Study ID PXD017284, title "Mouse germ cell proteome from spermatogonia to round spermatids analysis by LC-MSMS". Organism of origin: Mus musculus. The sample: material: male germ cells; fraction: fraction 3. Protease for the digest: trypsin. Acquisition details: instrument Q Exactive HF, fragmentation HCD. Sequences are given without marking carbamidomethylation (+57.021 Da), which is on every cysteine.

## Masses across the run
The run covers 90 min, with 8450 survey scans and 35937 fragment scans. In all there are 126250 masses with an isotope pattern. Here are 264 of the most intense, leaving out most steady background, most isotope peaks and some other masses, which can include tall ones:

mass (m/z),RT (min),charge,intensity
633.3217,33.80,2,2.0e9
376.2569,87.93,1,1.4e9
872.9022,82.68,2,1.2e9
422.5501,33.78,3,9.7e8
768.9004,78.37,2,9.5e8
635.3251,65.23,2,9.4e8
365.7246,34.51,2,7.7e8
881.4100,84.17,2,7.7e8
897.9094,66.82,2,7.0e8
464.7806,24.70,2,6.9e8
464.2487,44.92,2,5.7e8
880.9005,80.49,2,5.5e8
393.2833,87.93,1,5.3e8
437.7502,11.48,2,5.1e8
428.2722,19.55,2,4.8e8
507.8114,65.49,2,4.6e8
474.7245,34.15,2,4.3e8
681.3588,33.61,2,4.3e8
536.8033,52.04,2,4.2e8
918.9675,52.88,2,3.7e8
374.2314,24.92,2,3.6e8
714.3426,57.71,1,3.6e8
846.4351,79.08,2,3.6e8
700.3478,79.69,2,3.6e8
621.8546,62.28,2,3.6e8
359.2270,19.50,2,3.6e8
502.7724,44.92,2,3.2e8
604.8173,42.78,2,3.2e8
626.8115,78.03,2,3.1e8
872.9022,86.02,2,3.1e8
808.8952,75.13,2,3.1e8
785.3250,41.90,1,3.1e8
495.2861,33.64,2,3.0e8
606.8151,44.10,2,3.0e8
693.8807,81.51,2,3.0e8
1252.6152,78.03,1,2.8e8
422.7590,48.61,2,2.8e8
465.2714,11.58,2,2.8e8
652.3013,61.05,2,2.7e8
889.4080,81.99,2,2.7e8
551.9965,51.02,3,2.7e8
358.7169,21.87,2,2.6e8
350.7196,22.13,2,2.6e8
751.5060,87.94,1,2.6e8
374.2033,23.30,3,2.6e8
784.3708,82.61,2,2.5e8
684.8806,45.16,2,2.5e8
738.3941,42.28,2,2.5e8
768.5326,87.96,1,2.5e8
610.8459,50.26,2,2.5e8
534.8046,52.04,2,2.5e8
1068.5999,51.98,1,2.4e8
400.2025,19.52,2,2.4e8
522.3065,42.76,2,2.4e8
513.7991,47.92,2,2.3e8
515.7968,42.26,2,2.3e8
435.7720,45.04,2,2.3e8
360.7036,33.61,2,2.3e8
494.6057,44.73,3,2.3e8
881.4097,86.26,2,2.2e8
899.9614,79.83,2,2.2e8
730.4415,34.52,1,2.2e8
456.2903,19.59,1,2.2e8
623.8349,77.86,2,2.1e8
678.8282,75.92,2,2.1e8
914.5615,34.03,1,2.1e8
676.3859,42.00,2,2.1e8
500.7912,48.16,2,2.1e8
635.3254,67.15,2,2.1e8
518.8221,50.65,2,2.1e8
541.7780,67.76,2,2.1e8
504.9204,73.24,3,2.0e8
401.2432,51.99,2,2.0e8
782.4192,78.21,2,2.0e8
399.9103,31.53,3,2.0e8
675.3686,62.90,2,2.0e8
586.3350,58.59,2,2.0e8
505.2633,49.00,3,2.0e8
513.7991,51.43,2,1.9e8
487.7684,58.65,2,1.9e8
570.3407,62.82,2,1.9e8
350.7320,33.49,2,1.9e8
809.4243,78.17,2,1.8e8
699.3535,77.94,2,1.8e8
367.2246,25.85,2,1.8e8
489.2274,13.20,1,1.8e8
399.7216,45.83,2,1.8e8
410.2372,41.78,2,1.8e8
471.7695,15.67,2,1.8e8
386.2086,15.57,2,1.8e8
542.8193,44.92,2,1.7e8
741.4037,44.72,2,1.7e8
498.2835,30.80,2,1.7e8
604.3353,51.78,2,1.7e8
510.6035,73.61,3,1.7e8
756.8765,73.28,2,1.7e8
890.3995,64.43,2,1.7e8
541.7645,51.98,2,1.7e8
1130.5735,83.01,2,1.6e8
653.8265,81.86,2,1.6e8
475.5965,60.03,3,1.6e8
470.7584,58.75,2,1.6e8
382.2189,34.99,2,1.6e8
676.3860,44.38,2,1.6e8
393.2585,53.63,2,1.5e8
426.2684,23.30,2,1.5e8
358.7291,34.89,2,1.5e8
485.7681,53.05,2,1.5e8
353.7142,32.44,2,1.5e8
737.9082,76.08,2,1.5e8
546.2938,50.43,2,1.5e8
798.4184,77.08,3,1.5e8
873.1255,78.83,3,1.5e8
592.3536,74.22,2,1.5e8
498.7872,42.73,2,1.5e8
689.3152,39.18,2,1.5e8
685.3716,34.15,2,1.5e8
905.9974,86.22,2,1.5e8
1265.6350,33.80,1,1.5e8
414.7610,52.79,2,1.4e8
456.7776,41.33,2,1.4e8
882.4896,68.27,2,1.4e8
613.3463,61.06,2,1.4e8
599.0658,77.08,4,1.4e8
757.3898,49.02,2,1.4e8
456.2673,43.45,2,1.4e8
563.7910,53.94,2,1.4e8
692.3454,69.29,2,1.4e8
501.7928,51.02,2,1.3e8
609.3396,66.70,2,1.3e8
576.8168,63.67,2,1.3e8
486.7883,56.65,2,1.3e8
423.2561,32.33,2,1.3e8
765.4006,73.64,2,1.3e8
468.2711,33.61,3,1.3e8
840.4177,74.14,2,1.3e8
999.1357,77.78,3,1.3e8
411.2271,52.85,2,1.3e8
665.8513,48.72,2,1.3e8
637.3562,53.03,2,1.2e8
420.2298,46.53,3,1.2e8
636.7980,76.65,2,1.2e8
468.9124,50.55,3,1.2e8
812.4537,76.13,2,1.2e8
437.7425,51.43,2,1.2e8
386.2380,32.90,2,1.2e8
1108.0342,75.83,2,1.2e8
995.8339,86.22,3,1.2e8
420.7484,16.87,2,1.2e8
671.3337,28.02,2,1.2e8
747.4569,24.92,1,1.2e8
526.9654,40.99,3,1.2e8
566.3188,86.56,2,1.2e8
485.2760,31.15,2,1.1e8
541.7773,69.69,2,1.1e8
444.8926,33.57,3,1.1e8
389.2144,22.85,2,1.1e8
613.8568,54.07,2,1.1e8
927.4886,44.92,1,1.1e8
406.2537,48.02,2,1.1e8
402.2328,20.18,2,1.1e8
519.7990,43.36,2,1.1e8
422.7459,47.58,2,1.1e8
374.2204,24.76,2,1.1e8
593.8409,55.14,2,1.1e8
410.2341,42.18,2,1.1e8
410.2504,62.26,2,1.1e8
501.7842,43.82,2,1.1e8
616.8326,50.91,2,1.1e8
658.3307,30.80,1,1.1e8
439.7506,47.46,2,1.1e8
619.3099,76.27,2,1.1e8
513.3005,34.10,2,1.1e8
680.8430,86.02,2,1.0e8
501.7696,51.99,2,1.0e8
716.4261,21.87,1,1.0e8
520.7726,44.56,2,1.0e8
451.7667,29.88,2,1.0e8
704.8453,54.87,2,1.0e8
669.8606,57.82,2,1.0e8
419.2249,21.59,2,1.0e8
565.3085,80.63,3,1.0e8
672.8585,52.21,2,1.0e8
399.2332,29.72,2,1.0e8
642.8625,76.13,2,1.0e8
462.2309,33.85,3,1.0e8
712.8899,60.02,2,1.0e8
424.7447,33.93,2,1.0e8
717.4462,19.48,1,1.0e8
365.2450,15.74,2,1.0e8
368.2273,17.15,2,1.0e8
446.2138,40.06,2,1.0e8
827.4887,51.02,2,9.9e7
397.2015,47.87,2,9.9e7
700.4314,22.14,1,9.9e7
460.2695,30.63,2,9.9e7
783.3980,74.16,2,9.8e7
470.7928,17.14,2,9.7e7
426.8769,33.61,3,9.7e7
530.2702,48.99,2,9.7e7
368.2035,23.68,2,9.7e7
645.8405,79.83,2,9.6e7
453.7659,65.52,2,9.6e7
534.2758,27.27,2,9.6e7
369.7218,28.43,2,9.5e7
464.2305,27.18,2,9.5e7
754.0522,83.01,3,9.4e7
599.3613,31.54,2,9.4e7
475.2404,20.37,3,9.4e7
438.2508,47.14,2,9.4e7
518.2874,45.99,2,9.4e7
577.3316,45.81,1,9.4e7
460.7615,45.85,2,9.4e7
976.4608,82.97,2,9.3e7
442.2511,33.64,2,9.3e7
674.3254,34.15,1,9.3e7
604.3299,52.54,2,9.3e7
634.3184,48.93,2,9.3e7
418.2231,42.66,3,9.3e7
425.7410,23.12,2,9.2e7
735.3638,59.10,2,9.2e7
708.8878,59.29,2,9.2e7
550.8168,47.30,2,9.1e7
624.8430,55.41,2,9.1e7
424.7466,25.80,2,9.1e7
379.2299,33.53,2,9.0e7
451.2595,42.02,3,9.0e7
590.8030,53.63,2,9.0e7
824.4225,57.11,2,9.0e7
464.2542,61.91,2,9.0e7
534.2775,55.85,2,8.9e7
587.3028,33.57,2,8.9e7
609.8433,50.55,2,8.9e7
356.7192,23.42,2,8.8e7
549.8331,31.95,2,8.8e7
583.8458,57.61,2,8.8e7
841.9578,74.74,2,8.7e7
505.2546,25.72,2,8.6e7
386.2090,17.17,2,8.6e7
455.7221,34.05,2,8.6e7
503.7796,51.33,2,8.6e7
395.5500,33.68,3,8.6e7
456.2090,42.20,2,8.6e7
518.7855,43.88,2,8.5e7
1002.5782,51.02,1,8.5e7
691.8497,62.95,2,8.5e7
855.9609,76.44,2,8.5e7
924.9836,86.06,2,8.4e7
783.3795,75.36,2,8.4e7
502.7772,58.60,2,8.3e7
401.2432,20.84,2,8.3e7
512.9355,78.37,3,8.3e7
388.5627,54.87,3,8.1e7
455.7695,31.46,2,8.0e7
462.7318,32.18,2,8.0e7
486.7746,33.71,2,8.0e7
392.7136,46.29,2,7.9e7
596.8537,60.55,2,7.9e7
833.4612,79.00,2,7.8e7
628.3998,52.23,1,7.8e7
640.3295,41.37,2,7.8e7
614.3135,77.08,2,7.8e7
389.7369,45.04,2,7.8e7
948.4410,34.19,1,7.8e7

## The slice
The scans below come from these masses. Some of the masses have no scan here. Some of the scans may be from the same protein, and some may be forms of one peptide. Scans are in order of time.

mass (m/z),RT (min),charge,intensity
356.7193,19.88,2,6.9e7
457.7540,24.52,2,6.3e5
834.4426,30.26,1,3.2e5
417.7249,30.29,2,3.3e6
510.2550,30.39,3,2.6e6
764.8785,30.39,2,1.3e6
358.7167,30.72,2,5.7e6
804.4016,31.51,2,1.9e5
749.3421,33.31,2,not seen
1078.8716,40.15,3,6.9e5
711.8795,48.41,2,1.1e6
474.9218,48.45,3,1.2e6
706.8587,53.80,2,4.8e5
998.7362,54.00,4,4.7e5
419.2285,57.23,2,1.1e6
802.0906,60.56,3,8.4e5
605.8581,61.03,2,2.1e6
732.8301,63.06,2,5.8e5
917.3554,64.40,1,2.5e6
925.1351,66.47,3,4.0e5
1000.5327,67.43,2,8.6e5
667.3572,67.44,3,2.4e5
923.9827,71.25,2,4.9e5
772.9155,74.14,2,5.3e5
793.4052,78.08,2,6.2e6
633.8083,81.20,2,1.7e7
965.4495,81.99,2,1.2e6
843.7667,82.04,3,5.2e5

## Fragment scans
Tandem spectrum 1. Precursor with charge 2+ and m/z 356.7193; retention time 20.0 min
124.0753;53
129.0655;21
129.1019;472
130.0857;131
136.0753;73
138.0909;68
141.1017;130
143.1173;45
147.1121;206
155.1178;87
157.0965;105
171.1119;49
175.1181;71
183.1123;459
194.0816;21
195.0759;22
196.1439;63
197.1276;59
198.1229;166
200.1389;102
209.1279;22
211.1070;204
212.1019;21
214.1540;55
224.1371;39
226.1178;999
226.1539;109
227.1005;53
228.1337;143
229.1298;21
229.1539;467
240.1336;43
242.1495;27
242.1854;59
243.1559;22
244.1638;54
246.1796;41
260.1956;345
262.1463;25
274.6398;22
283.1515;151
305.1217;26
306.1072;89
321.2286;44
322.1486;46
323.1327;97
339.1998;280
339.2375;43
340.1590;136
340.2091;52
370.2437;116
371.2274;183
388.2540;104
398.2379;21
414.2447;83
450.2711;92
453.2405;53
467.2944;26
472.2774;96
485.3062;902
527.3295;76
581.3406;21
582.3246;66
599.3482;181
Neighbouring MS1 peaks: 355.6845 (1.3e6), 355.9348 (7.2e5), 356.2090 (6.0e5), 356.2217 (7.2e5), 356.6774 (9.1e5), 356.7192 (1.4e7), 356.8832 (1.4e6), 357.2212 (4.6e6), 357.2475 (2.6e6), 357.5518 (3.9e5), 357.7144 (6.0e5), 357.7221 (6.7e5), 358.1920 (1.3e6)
Peaks accounted for: 147.11 y1 +K, 260.20 y2 +L, 244.16 y4²⁺ +NL, 129.07 b2 +AG, 226.12 b3 +P, 340.16 b4 +N, 453.24 b5 +L, 129.10 y1-H2O, 130.09 y1-NH3, 242.19 y2-H2O, 322.15 b4-H2O, 323.13 b4-NH3, 198.12 a3
Possible sequences:
1) AGPNLLK 30%
Source protein: Arf-GAP with Rho-GAP domain, ANK repeat and PH domain-containing protein 3 (Arap3, Q8R5G7), if the peptide is right

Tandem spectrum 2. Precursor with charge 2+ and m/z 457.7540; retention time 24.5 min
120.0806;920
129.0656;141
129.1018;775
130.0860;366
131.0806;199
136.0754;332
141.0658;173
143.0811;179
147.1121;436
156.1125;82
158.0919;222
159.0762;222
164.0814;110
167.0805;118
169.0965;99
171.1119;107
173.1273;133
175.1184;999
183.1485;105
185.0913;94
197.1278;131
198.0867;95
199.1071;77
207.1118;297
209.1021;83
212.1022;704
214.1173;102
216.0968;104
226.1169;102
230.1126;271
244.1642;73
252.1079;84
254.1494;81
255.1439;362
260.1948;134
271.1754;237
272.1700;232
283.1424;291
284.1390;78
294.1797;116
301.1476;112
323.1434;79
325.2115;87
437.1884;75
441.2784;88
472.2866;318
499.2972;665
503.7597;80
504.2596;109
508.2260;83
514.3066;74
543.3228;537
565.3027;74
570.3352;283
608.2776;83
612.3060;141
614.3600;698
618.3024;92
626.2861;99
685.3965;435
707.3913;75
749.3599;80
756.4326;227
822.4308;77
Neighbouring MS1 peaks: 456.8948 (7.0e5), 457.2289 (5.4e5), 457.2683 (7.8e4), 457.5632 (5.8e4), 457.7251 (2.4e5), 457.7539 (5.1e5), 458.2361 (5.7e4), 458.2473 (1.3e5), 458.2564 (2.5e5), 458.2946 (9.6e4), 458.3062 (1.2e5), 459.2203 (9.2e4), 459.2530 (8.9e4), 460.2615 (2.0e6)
Peaks accounted for: 175.12 y1 +R, 614.36 y5, 685.40 y6 +A, 756.43 y7 +A, 159.08 b2 +AS, 230.11 b3 +A, 301.15 b4 +A, 158.09 y1-NH3, 141.07 b2-H2O, 212.10 b3-H2O, 283.14 b4-H2O, 131.08 a2
Possible sequences:
1) ASAADKPVR 55%
Source protein: non-specific serine/threonine protein kinase (Smok3c, A0A087WSF2), if the peptide is right

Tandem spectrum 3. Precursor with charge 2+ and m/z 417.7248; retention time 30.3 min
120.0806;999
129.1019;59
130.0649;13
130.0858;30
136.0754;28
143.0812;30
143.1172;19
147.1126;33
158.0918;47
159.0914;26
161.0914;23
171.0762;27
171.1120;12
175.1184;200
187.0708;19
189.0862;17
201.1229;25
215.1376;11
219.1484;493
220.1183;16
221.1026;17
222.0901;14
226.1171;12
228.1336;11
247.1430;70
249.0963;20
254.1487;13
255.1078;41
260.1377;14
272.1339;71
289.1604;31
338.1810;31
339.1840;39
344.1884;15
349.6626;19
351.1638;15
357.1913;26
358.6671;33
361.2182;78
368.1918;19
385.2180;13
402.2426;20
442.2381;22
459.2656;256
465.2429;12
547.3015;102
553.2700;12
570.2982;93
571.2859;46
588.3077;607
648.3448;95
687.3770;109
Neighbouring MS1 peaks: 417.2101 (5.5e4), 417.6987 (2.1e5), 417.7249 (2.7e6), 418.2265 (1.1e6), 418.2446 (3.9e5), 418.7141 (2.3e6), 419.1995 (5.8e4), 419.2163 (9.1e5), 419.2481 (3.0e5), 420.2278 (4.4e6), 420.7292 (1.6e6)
Peaks accounted for: 175.12 y1 +R, 289.16 y2 +N, 402.24 y3 +L, 459.27 y4 +G, 588.31 y5 +E, 687.38 y6 +V, 344.19 y6²⁺, 247.14 b2 +FV, 158.09 y1-NH3, 272.13 y2-NH3, 385.22 y3-NH3, 442.24 y4-NH3, 570.30 y5-H2O, 571.29 y5-NH3, 219.15 a2, 143.12 int(GL-CO), 171.11 int(GL), 187.07 int(EG), 228.13 int(LN), 120.08 immonium F
Possible sequences:
1) FVEGLNR 99%
Source protein: GATOR1 complex protein DEPDC5 (Depdc5, P61460)

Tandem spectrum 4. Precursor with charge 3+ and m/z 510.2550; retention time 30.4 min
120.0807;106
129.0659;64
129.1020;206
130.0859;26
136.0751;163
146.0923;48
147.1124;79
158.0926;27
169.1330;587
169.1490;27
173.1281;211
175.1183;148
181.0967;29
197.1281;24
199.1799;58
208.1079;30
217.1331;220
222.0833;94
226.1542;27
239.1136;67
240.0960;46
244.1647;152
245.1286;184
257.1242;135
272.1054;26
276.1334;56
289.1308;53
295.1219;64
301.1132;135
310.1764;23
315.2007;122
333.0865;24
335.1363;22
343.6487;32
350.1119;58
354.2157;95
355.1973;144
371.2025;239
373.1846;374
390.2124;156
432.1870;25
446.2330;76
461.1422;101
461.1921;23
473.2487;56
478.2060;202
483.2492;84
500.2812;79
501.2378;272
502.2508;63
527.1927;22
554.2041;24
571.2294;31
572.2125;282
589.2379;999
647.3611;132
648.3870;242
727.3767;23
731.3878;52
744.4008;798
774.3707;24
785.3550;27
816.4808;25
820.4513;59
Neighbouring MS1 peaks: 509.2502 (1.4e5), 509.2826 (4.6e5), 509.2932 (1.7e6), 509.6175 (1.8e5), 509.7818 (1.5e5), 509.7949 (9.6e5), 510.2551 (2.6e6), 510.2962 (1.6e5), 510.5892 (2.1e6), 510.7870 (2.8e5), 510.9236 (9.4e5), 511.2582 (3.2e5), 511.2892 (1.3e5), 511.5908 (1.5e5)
Peaks accounted for: 147.11 y1 +K, 244.16 y2 +P, 500.28 y4 +QQ, 744.40 y6 +PF, 289.13 b2 +KC, 589.24 b5 +N[Deamidated]GQ, 295.12 b5²⁺, 343.65 b6²⁺ +P, 785.36 b7 +V, 129.10 y1-H2O, 130.09 y1-NH3, 226.15 y2-H2O, 355.20 y3-NH3, 483.25 y4-NH3, 727.38 y6-NH3, 272.11 b2-NH3, 571.23 b5-H2O, 572.21 b5-NH3, 335.14 b6-NH3²⁺, 301.11 int(N[Deamidated]GQ), 333.09 int(CN[Deamidated]G), 373.18 int(PFQ), 461.14 int(CN[Deamidated]GQ), 120.08 immonium F
Possible sequences:
1) KCN[Deamidated]GQPVPFQQPK 95%
Source protein: Lymphocyte-specific helicase (Hells, Q60848)

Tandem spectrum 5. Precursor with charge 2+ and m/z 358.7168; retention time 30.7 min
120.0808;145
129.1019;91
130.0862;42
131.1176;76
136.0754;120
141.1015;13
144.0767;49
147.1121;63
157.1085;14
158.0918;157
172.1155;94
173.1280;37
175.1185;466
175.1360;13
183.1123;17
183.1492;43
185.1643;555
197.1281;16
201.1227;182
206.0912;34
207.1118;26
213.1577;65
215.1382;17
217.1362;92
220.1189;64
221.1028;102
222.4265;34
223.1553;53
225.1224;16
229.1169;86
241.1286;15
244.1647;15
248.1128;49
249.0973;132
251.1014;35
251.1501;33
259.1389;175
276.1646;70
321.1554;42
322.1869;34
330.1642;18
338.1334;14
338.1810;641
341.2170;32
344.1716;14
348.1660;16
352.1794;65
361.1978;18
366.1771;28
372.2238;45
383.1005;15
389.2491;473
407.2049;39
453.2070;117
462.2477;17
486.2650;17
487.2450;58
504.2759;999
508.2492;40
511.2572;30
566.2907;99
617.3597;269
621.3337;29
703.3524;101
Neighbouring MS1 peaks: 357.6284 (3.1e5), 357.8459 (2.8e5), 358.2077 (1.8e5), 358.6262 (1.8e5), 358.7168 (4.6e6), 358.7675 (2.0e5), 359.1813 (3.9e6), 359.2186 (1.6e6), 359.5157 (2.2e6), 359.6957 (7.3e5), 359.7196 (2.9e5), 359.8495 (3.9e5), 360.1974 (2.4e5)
Peaks accounted for: no ion series assigned
Possible sequences: not identified

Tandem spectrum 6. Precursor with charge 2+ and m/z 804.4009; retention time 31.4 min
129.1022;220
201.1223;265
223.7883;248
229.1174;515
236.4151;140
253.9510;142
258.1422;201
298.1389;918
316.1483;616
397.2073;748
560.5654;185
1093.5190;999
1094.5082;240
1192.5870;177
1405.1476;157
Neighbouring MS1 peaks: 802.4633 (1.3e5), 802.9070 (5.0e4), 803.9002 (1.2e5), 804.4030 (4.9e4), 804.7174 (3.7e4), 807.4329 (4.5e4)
Peaks accounted for: 1093.52 y10, 1192.59 y11 +V, 229.12 b2 +DL, 316.15 b3 +S, 129.10 y1-H2O, 298.14 b3-H2O, 397.21 b4-H2O, 201.12 a2
Possible sequences:
1) DLSVVPTHGAMQHSK isolated at M+1 90%
Source protein: Dyslexia-associated protein KIAA0319-like protein (Kiaa0319l, Q8K135)

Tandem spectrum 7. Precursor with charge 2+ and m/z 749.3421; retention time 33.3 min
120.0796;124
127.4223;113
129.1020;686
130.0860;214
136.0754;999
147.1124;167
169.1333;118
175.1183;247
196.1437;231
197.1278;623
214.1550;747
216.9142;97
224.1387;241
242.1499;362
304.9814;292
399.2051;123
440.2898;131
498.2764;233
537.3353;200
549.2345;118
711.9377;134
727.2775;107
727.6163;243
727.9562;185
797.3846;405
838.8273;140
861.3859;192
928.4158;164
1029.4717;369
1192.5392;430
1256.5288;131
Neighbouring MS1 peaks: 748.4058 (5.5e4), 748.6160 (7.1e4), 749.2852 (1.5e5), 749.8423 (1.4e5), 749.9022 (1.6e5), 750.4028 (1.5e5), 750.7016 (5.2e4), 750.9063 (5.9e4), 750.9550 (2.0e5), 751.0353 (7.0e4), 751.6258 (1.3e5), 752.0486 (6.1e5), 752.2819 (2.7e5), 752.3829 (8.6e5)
Peaks accounted for: 175.12 y1 +R, 399.21 y3 +HS, 498.28 y4 +V, 861.39 y7 +TM[Oxidation]D, 1256.53 y10 +YTM, 242.15 b2 +QL, 797.38 y7-CH4SO, 1029.47 y9-CH4SO, 1192.54 y10-CH4SO, 224.14 b2-H2O, 214.16 a2, 136.08 immonium Y
Possible sequences:
1) QLYTMTM[Oxidation]DVHSR 80%
2) QLYTM[Oxidation]TMDVHSR 5%
Localization is not certain.
Source protein: RNA cytidine acetyltransferase (Nat10, Q8K224)

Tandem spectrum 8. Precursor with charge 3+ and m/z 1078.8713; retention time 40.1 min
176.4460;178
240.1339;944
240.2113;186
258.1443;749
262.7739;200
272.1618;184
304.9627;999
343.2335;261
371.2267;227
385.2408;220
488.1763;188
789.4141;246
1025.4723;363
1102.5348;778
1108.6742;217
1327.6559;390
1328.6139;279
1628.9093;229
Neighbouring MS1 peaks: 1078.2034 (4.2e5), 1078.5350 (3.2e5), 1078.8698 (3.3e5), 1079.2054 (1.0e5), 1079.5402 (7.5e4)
Peaks accounted for: 789.41 y7, 1102.53 y10 +PTD, 1327.66 y12 +PQ, 1025.47 y19²⁺, 258.14 b3 +VSA, 371.23 b4 +L, 240.13 b3-H2O, 343.23 a4, 272.16 int(SAL), 385.24 int(SALI)
Possible sequences:
1) VSALIESLNQKPQSTGDHPQPTDTTHTTTK isolated at M+2 60%
Source protein: DnaJ homolog subfamily B member 12 (Dnajb12, Q9QYI4), if the peptide is right

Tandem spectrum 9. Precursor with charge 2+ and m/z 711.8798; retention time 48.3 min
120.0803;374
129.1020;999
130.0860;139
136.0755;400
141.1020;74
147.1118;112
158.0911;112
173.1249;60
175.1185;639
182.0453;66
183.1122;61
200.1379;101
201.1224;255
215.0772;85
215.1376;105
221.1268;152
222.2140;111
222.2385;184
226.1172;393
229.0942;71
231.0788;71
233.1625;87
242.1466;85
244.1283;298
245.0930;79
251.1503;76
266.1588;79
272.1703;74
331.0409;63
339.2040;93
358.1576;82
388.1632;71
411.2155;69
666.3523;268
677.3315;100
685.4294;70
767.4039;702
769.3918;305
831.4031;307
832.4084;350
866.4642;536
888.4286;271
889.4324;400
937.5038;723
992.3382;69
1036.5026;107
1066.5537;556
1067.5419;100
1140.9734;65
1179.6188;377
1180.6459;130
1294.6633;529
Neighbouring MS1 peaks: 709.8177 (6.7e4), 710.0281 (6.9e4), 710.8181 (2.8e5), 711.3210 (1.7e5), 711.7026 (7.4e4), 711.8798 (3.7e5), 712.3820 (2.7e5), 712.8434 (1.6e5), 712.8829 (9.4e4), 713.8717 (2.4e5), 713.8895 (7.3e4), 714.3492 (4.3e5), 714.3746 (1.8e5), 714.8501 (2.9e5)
Peaks accounted for: 175.12 y1 +R, 666.35 y5, 767.40 y6 +T, 866.46 y7 +V, 937.50 y8 +A, 1066.55 y9 +E, 1179.62 y10 +L, 1294.66 y11 +D, 244.13 b2 +KD, 158.09 y1-NH3, 226.12 b2-H2O, 339.20 b3-H2O, 183.11 int(VT-H2O), 201.12 int(VT), 242.15 int(QL), 358.16 int(DLE), 136.08 immonium Y
Possible sequences:
1) KDLEAVTSQLYR 99%
Source protein: Coiled-coil domain-containing protein 167 (Ccdc167, Q9D162)

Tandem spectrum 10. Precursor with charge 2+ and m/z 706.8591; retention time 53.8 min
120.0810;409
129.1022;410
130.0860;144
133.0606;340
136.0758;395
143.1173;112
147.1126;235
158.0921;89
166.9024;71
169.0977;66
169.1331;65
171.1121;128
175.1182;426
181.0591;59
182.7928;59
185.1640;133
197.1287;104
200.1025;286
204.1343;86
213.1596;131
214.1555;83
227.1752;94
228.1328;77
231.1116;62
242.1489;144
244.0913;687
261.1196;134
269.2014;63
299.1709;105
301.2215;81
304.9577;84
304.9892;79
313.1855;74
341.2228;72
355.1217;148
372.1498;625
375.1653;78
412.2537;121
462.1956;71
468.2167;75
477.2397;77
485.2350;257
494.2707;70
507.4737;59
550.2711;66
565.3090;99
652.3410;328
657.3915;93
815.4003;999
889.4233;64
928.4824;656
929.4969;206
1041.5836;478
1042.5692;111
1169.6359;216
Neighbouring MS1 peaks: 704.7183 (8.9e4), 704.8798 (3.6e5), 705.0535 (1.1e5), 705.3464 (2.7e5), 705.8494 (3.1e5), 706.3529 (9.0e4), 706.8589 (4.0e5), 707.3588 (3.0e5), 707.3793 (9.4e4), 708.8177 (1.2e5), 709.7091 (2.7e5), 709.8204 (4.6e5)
Peaks accounted for: 175.12 y1 +R, 494.27 y4 +GVY, 565.31 y5 +A, 652.34 y6 +S, 815.40 y7 +Y, 928.48 y8 +I, 1041.58 y9 +L, 1169.64 y10 +Q, 244.09 b2 +DQ, 372.15 b3 +Q, 485.24 b4 +L, 158.09 y1-NH3, 477.24 y4-NH3, 355.12 b3-NH3, 214.16 int(QL-CO), 227.18 int(LI), 228.13 int(AGV), 242.15 int(QL), 136.08 immonium Y
Possible sequences:
1) DQQLIYSAGVYR 99%
Source protein: Anaphase-promoting complex subunit 2 (Anapc2, Q8BZQ7)

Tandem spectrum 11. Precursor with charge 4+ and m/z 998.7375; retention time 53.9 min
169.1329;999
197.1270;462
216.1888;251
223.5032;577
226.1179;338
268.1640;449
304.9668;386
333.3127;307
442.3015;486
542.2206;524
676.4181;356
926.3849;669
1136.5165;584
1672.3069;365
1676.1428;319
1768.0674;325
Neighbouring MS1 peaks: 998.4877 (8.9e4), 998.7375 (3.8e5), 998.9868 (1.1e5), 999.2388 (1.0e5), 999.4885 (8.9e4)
Peaks accounted for: 442.30 y4, 676.42 y6 +PH, 542.22 b5, 926.38 b9, 1136.52 b11 +PL, 268.16 int(PVA)
Possible sequences:
1) STEHSPTDAPLPVAPSYSYATPTPQASSQSTSAPHPVVK isolated at M+1 60%
Source protein: Dyslexia-associated protein KIAA0319-like protein (Kiaa0319l, Q8K135), if the peptide is right

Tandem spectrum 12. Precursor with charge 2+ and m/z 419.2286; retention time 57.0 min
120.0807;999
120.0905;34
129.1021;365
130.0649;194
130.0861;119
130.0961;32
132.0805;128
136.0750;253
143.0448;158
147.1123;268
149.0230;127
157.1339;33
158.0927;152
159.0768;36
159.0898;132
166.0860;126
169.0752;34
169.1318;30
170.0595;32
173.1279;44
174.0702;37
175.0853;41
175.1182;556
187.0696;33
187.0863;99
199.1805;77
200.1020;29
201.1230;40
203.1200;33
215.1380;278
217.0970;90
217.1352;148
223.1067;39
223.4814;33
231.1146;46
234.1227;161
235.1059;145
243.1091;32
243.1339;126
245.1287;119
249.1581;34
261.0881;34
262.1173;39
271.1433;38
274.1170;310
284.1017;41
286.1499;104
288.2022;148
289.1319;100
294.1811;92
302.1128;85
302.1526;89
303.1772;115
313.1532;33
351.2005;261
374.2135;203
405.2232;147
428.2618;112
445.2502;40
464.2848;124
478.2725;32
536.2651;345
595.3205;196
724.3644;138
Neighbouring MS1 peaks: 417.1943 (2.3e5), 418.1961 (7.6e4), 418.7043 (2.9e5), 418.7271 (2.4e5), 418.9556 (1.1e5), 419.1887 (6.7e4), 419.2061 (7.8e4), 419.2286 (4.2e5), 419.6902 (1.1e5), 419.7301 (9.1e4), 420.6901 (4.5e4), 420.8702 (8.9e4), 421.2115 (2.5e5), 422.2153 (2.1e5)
Peaks accounted for: 147.11 y1 +K, 294.18 y2 +F, 351.20 y3 +G, 464.28 y4 +I, 595.32 y5 +M, 724.36 y6 +E, 243.13 b2 +LE, 129.10 y1-H2O, 130.09 y1-NH3, 215.14 a2, 302.15 int(MIG), 120.08 immonium F
Possible sequences:
1) LEMIGFK 99%
Source protein: Conserved oligomeric Golgi complex subunit 2 (Cog2, Q921L5)

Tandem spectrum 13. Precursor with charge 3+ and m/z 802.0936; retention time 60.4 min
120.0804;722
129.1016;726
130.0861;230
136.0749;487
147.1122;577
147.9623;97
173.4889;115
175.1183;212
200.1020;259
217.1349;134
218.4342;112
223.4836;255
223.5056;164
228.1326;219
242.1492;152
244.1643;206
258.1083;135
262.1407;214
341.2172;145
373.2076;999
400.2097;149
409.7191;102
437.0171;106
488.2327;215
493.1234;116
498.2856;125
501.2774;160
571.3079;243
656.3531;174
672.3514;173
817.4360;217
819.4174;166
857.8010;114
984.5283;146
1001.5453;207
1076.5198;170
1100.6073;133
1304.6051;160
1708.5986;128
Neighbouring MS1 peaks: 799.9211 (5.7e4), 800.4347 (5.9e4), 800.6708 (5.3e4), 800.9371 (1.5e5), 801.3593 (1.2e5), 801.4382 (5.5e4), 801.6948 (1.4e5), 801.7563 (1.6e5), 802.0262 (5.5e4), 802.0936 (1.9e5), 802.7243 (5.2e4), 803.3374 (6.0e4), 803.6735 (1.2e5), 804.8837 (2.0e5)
Peaks accounted for: no ion series assigned
Possible sequences: unassigned

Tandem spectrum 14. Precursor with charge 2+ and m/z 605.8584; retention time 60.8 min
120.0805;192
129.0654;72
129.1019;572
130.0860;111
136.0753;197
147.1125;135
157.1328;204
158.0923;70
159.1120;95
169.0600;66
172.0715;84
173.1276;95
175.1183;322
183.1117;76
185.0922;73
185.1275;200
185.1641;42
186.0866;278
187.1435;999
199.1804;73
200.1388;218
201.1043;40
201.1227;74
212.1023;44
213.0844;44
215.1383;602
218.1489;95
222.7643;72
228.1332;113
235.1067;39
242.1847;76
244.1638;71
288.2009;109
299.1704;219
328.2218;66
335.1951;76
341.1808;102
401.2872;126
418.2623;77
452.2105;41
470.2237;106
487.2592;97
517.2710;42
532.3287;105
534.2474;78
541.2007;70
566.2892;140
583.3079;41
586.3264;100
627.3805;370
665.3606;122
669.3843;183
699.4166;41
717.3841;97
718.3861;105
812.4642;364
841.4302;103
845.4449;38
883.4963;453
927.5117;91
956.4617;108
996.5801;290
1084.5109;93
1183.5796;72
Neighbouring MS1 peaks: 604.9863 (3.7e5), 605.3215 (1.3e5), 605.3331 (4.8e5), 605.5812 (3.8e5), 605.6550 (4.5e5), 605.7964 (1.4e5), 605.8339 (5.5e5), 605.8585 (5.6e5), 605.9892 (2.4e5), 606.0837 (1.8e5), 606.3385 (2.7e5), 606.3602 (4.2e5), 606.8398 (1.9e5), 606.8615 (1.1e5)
Peaks accounted for: 175.12 y1 +R, 288.20 y2 +L, 401.29 y3 +L, 627.38 y5 +PE, 812.46 y7 +GQ, 883.50 y8 +A, 996.58 y9 +L, 215.14 b2 +TL, 328.22 b3 +L, 158.09 y1-NH3, 187.14 a2
Possible sequences:
1) TLLAGQPELLR 99%
Source protein: Protein HGH1 homolog (Hgh1, Q8C3I8)
Likely also present: IANLLKPDKEIVQDGDHMIIR (4+), giving 185.13 b2, 299.17 b3, 532.33 y4, 669.38 y5, 841.43 y7, 956.46 y8, 1084.51 y9, 1183.58 y10

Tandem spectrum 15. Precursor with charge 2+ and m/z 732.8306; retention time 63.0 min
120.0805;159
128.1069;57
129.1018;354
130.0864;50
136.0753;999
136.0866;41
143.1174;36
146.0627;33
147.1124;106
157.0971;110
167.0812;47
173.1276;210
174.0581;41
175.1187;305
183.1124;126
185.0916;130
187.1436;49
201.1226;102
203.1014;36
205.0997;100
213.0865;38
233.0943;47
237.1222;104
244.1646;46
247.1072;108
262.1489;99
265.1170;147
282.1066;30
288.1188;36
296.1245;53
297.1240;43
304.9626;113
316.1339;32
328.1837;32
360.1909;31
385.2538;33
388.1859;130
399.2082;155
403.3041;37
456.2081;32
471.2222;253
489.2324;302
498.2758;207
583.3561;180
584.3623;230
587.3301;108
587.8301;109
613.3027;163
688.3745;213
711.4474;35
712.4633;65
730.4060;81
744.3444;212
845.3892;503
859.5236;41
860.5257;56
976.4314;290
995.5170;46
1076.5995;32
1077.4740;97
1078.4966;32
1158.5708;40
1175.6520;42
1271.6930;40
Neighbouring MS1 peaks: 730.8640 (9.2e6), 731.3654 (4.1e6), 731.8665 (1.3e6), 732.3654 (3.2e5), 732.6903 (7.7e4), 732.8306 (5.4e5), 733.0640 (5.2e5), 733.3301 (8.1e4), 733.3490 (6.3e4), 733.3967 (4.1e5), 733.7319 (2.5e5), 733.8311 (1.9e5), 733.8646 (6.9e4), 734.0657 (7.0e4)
Peaks accounted for: 175.12 y1 +R, 262.15 y2 +S, 399.21 y3 +H, 498.28 y4 +V, 613.30 y5 +D, 744.34 y6 +M, 845.39 y7 +T, 976.43 y8 +M, 1077.47 y9 +T, 388.19 b3 +[Gln->pyro-Glu]-QLY, 489.23 b4 +T, 471.22 b4-H2O, 360.19 a3, 205.10 int(TM-CO), 233.09 int(TM), 237.12 int(YT-CO), 247.11 int(YT-H2O), 265.12 int(YT), 136.08 immonium Y
Possible sequences:
1) [Gln->pyro-Glu]-QLYTMTMDVHSR 99%
Source protein: RNA cytidine acetyltransferase (Nat10, Q8K224)

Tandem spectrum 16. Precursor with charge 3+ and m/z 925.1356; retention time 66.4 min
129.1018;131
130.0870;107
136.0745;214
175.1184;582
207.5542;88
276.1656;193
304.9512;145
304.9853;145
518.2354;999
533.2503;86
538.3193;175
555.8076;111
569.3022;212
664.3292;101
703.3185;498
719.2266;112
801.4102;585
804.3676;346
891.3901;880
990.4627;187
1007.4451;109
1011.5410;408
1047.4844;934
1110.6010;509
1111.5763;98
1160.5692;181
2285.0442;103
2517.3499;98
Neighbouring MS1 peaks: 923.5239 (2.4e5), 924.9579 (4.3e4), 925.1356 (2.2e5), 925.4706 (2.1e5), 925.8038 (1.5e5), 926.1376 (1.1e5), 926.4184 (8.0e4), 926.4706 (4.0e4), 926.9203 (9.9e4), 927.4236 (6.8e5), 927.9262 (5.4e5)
Peaks accounted for: 175.12 y1 +R, 518.24 y4 +PMD, 703.32 y6 +GQ, 804.37 y7 +T, 891.39 y8 +S, 990.46 y9 +V, 1047.48 y10 +G, 1160.57 y11 +L, 801.41 b8, 1011.54 b10 +PL, 1110.60 b11 +V, 555.81 b11²⁺, 538.32 int(PLVLD)
Possible sequences:
1) KASVDQTAPLVLDSTSLGVSTGQPMDR 90%
Source protein: a variant or close relative of GATOR1 complex protein DEPDC5 (Depdc5, P61460)

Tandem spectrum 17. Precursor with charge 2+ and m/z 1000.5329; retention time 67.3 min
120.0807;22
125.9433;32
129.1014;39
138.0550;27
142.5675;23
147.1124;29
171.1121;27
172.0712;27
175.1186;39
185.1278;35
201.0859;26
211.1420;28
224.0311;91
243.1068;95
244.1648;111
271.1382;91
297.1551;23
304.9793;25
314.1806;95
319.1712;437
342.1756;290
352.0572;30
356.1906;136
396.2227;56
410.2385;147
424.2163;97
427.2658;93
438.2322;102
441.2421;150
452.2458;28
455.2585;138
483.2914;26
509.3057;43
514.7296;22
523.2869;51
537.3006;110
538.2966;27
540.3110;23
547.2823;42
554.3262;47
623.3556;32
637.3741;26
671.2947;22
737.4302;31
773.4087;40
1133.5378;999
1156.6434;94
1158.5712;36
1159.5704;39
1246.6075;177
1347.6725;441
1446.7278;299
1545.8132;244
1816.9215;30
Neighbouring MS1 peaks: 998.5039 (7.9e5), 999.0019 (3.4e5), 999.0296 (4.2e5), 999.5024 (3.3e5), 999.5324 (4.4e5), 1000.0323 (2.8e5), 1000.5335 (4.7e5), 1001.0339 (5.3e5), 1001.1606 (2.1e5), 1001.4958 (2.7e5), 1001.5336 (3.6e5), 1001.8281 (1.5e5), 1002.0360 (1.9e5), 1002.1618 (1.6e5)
Peaks accounted for: 175.12 y1 +R, 319.17 y3 +GS, 547.28 y5 +LD, 1133.54 y11, 1246.61 y12 +L, 1347.67 y13 +T, 1446.73 y14 +V, 1545.81 y15 +V, 773.41 y15²⁺, 185.13 b2 +IA, 356.19 b4 +GN, 455.26 b5 +V, 554.33 b6 +V, 438.23 b5-NH3, 537.30 b6-NH3, 427.27 a5, 172.07 int(GN), 201.09 int(AE), 211.14 int(LP), 243.11 int(AGN), 271.14 int(GNV), 342.18 int(AGNV)
Possible sequences:
1) IAGNVVVTLPTSTAELDGSR 99%
Source protein: Dyslexia-associated protein KIAA0319-like protein (Kiaa0319l, Q8K135)

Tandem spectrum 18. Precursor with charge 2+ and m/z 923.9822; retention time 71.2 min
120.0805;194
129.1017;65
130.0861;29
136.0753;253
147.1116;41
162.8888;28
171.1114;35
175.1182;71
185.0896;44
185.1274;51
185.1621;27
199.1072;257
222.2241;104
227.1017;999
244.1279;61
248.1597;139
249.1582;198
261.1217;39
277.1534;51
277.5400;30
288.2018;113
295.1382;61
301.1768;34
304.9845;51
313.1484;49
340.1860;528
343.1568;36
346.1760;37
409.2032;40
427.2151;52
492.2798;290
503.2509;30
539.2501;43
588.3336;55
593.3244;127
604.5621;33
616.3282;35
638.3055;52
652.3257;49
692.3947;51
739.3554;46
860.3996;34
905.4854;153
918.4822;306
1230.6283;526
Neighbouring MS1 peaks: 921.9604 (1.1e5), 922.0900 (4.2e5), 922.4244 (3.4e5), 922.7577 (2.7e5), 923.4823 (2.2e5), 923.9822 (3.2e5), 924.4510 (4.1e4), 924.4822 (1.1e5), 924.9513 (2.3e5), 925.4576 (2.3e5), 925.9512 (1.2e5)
Peaks accounted for: 147.11 y1 +K, 248.16 y2 +T, 492.28 y4 +PF, 593.32 y5 +T, 692.39 y6 +V, 918.48 y8 +PE, 1230.63 y11 +PSQ, 277.15 b2 +LY, 503.25 b4 +PE, 616.33 b5 +L, 129.10 y1-H2O, 130.09 y1-NH3, 249.16 a2, 588.33 a5, 171.11 int(TP-CO), 185.09 int(PS), 199.11 int(TP), 227.10 int(PE), 261.12 int(YP), 295.14 int(PSQ-H2O), 313.15 int(PSQ), 340.19 int(PEL), 346.18 int(TPF), 427.22 int(ELPS), 652.33 int(PELPSQ), 120.08 immonium F, 136.08 immonium Y
Possible sequences:
1) LYPELPSQPEVTPFTK isolated at M+1 99%
Source protein: Ectopic P granules protein 5 homolog (Epg5, Q80TA9)

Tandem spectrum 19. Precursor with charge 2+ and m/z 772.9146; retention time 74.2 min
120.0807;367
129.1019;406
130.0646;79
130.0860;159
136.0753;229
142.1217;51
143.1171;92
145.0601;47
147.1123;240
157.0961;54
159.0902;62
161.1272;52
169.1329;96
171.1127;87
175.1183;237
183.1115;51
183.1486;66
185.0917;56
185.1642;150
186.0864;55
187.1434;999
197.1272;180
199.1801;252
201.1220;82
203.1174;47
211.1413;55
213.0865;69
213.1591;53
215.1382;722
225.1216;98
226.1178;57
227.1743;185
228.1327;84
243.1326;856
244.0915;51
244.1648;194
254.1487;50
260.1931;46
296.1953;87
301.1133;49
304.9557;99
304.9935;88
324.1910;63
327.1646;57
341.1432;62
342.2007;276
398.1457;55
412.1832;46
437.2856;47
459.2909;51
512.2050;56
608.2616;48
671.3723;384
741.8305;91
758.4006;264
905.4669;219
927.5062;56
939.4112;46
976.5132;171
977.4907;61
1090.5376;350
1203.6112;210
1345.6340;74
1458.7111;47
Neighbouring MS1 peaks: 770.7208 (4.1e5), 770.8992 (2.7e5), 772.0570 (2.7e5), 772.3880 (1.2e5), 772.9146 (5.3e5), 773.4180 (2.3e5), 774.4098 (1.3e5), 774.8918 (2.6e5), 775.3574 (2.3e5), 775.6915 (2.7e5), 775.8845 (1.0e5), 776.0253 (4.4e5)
Peaks accounted for: 147.11 y1 +K, 260.19 y2 +L, 459.29 y4 +QA, 671.37 y6 +PD, 758.40 y7 +S, 905.47 y8 +F, 976.51 y9 +A, 1090.54 y10 +N, 243.13 b2 +EL, 342.20 b3 +V, 129.10 y1-H2O, 130.09 y1-NH3, 225.12 b2-H2O, 324.19 b3-H2O, 215.14 a2, 157.10 int(SP-CO), 185.09 int(SP), 185.16 int(LV-CO), 186.09 int(NA), 213.09 int(PD), 213.16 int(LV), 228.13 int(IN), 244.09 int(DQ), 341.14 int(PDQ), 412.18 int(PDQA), 120.08 immonium F
Possible sequences:
1) ELVINAFSPDQALK 99%
Source protein: Ectopic P granules protein 5 homolog (Epg5, Q80TA9)

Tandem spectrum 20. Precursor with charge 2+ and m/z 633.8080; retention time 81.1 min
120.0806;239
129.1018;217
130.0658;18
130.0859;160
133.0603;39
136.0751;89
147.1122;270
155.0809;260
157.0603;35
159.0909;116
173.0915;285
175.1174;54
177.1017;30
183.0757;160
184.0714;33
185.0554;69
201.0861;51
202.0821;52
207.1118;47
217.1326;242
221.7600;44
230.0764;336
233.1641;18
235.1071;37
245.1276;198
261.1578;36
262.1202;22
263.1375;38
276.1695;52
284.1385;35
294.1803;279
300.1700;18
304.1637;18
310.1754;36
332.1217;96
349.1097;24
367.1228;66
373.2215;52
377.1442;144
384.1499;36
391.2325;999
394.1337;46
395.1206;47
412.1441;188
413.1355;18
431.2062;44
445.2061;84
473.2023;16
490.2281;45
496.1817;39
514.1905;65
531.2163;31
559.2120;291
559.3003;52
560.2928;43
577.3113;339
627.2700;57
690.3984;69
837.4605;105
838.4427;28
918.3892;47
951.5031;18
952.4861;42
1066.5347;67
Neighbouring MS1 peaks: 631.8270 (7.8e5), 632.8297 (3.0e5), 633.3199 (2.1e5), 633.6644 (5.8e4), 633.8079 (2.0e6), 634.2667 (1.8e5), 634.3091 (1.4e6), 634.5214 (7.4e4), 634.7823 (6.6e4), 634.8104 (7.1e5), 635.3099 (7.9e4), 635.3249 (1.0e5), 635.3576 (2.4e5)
Peaks accounted for: 147.11 y1 +K, 294.18 y2 +F, 391.23 y3 +P, 577.31 y4 +W, 690.40 y5 +L, 837.46 y6 +F, 952.49 y7 +N[Deamidated], 1066.53 y8 +N, 201.09 b2 +EA, 129.10 y1-H2O, 130.09 y1-NH3, 276.17 y2-H2O, 373.22 y3-H2O, 559.30 y4-H2O, 183.08 b2-H2O, 412.14 b4-H2O, 559.21 b5-H2O, 173.09 a2, 202.08 int(NN[Deamidated]-CO), 217.13 int(PF-CO), 230.08 int(NN[Deamidated]), 233.16 int(FL-CO), 245.13 int(PF), 261.16 int(FL), 284.14 int(WP), 300.17 int(LW), 377.14 int(NN[Deamidated]F), 431.21 int(WPF), 490.23 int(NN[Deamidated]FL), 120.08 immonium F, 159.09 immonium W
Possible sequences:
1) EANN[Deamidated]FLWPFK 70%
2) EAN[Deamidated]NFLWPFK 25%
Localization is not certain.
Source protein: Large ribosomal subunit protein uL30 (Rpl7, P14148)

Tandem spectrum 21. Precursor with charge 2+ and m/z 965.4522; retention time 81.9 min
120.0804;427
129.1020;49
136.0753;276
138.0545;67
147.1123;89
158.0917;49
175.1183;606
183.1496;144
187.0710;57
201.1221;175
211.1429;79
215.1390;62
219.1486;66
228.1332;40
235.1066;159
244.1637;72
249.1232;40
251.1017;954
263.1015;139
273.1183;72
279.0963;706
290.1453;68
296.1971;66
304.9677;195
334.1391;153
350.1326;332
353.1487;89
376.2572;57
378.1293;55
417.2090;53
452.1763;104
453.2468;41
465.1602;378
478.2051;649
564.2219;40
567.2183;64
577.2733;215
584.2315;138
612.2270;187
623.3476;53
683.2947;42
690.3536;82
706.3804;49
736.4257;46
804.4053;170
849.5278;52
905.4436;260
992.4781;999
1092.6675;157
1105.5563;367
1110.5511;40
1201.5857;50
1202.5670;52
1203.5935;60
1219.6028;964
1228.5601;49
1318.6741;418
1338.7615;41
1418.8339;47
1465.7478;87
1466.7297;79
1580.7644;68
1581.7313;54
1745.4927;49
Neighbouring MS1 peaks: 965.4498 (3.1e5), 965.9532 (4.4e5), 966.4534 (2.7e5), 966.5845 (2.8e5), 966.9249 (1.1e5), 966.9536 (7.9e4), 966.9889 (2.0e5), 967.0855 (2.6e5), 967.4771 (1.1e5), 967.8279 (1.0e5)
Peaks accounted for: 175.12 y1 +R, 290.15 y2 +D, 478.21 y4 +GM, 577.27 y5 +V, 690.35 y6 +L, 804.41 y7 +N, 905.44 y8 +T, 992.48 y9 +S, 1105.56 y10 +L, 1219.60 y11 +N, 1318.67 y12 +V, 1465.75 y13 +F, 1580.76 y14 +D, 279.10 b2 +DY, 350.13 b3 +A, 465.16 b4 +D, 612.23 b5 +F, 158.09 y1-NH3, 273.12 y2-NH3, 1201.59 y11-H2O, 1202.57 y11-NH3, 251.10 a2, 584.23 a5, 187.07 int(AD), 201.12 int(LS), 228.13 int(NL), 235.11 int(YA), 263.10 int(DF), 334.14 int(ADF), 120.08 immonium F, 136.08 immonium Y
Possible sequences:
1) DYADFVNLSTNLVGMDR 99%
Source protein: Conserved oligomeric Golgi complex subunit 2 (Cog2, Q921L5)

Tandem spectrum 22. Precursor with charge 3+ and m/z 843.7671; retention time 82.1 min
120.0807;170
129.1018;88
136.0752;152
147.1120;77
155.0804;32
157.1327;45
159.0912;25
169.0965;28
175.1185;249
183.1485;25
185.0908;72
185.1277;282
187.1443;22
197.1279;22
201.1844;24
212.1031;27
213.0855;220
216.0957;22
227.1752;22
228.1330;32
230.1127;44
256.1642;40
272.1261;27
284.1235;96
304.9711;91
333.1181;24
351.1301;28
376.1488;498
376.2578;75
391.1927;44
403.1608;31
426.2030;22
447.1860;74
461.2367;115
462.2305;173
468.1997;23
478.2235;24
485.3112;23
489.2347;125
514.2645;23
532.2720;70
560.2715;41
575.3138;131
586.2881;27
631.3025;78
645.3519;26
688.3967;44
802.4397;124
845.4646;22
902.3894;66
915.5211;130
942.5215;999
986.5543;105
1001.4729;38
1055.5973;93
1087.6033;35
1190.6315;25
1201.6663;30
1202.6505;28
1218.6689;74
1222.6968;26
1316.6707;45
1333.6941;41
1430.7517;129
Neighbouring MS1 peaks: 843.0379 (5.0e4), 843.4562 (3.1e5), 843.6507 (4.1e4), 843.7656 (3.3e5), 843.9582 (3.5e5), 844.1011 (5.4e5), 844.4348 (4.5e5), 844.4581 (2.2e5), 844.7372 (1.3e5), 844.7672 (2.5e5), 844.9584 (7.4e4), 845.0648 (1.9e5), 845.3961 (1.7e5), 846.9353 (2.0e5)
Peaks accounted for: 175.12 y1 +R, 391.19 y3 +TD, 462.23 y4 +A, 575.31 y5 +I, 688.40 y6 +L, 802.44 y7 +N, 915.52 y8 +L, 986.55 y9 +A, 1087.60 y10 +T, 1201.67 y11 +N, 1316.67 y12 +D, 902.39 b8, 1001.47 b9 +V, 197.13 b2-H2O, 187.14 a2
Possible sequences:
1) LTQNADCVVVLDNTALNLIATDR 99%
Source protein: Tubulin gamma-1 chain (Tubg1, P83887)

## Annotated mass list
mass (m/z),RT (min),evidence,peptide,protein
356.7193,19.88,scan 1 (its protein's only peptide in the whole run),AGPNLLK (only a guess),"Arap3, if the peptide is right (rests on one peptide)"
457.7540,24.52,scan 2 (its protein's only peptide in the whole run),ASAADKPVR (uncertain),"Smok3c, if the peptide is right (rests on one peptide)"
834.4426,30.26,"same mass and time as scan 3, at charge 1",FVEGLNR,Depdc5
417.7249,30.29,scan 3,FVEGLNR,Depdc5
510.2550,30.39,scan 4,KCN[Deamidated]GQPVPFQQPK,Hells
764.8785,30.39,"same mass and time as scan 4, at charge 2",KCN[Deamidated]GQPVPFQQPK,Hells
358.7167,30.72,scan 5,unknown,-
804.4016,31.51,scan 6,DLSVVPTHGAMQHSK isolated at M+1,Kiaa0319l
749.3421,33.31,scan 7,QLYTMTM[Oxidation]DVHSR (site uncertain),Nat10
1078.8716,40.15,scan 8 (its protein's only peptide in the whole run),VSALIESLNQKPQSTGDHPQPTDTTHTTTK isolated at M+2 (uncertain),"Dnajb12, if the peptide is right (rests on one peptide)"
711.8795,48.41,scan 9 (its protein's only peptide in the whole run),KDLEAVTSQLYR,Ccdc167 (rests on one peptide)
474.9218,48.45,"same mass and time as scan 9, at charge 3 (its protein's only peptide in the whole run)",KDLEAVTSQLYR,Ccdc167 (rests on one peptide)
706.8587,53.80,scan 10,DQQLIYSAGVYR,Anapc2
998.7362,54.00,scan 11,STEHSPTDAPLPVAPSYSYATPTPQASSQSTSAPHPVVK isolated at M+1 (uncertain),"Kiaa0319l, if the peptide is right"
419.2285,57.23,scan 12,LEMIGFK,Cog2
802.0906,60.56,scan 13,unknown,-
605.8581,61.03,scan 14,TLLAGQPELLR,Hgh1
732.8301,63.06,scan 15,[Gln->pyro-Glu]-QLYTMTMDVHSR,Nat10
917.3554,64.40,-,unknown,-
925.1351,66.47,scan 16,KASVDQTAPLVLDSTSLGVSTGQPMDR,a variant or close relative of Depdc5
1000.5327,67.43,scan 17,IAGNVVVTLPTSTAELDGSR,Kiaa0319l
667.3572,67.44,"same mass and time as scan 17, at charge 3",IAGNVVVTLPTSTAELDGSR,Kiaa0319l
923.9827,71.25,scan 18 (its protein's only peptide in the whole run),LYPELPSQPEVTPFTK isolated at M+1,Epg5 (rests on one peptide)
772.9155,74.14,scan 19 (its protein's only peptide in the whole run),ELVINAFSPDQALK,Epg5 (rests on one peptide)
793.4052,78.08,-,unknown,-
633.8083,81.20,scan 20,EANN[Deamidated]FLWPFK (site uncertain),Rpl7
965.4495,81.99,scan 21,DYADFVNLSTNLVGMDR,Cog2
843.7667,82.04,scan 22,LTQNADCVVVLDNTALNLIATDR,Tubg1

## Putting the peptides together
- Scans 3 and 16: 2 peptides of GATOR1 complex protein DEPDC5 (Depdc5, P61460) or of its close relatives.
- Scans 6 and 17: 2 peptides of Dyslexia-associated protein KIAA0319-like protein (Kiaa0319l, Q8K135). These scans cover residues 191-205 and 696-715 of its 1048 residues. Scan 11 may belong here too.
- Scans 12 and 21: 2 peptides of Conserved oligomeric Golgi complex subunit 2 (Cog2, Q921L5). These scans cover residues 67-83 and 530-536 of its 731 residues.
- Scans 18 and 19: 2 peptides of Ectopic P granules protein 5 homolog (Epg5, Q80TA9). These scans cover residues 237-252 and 1252-1265 of its 2572 residues.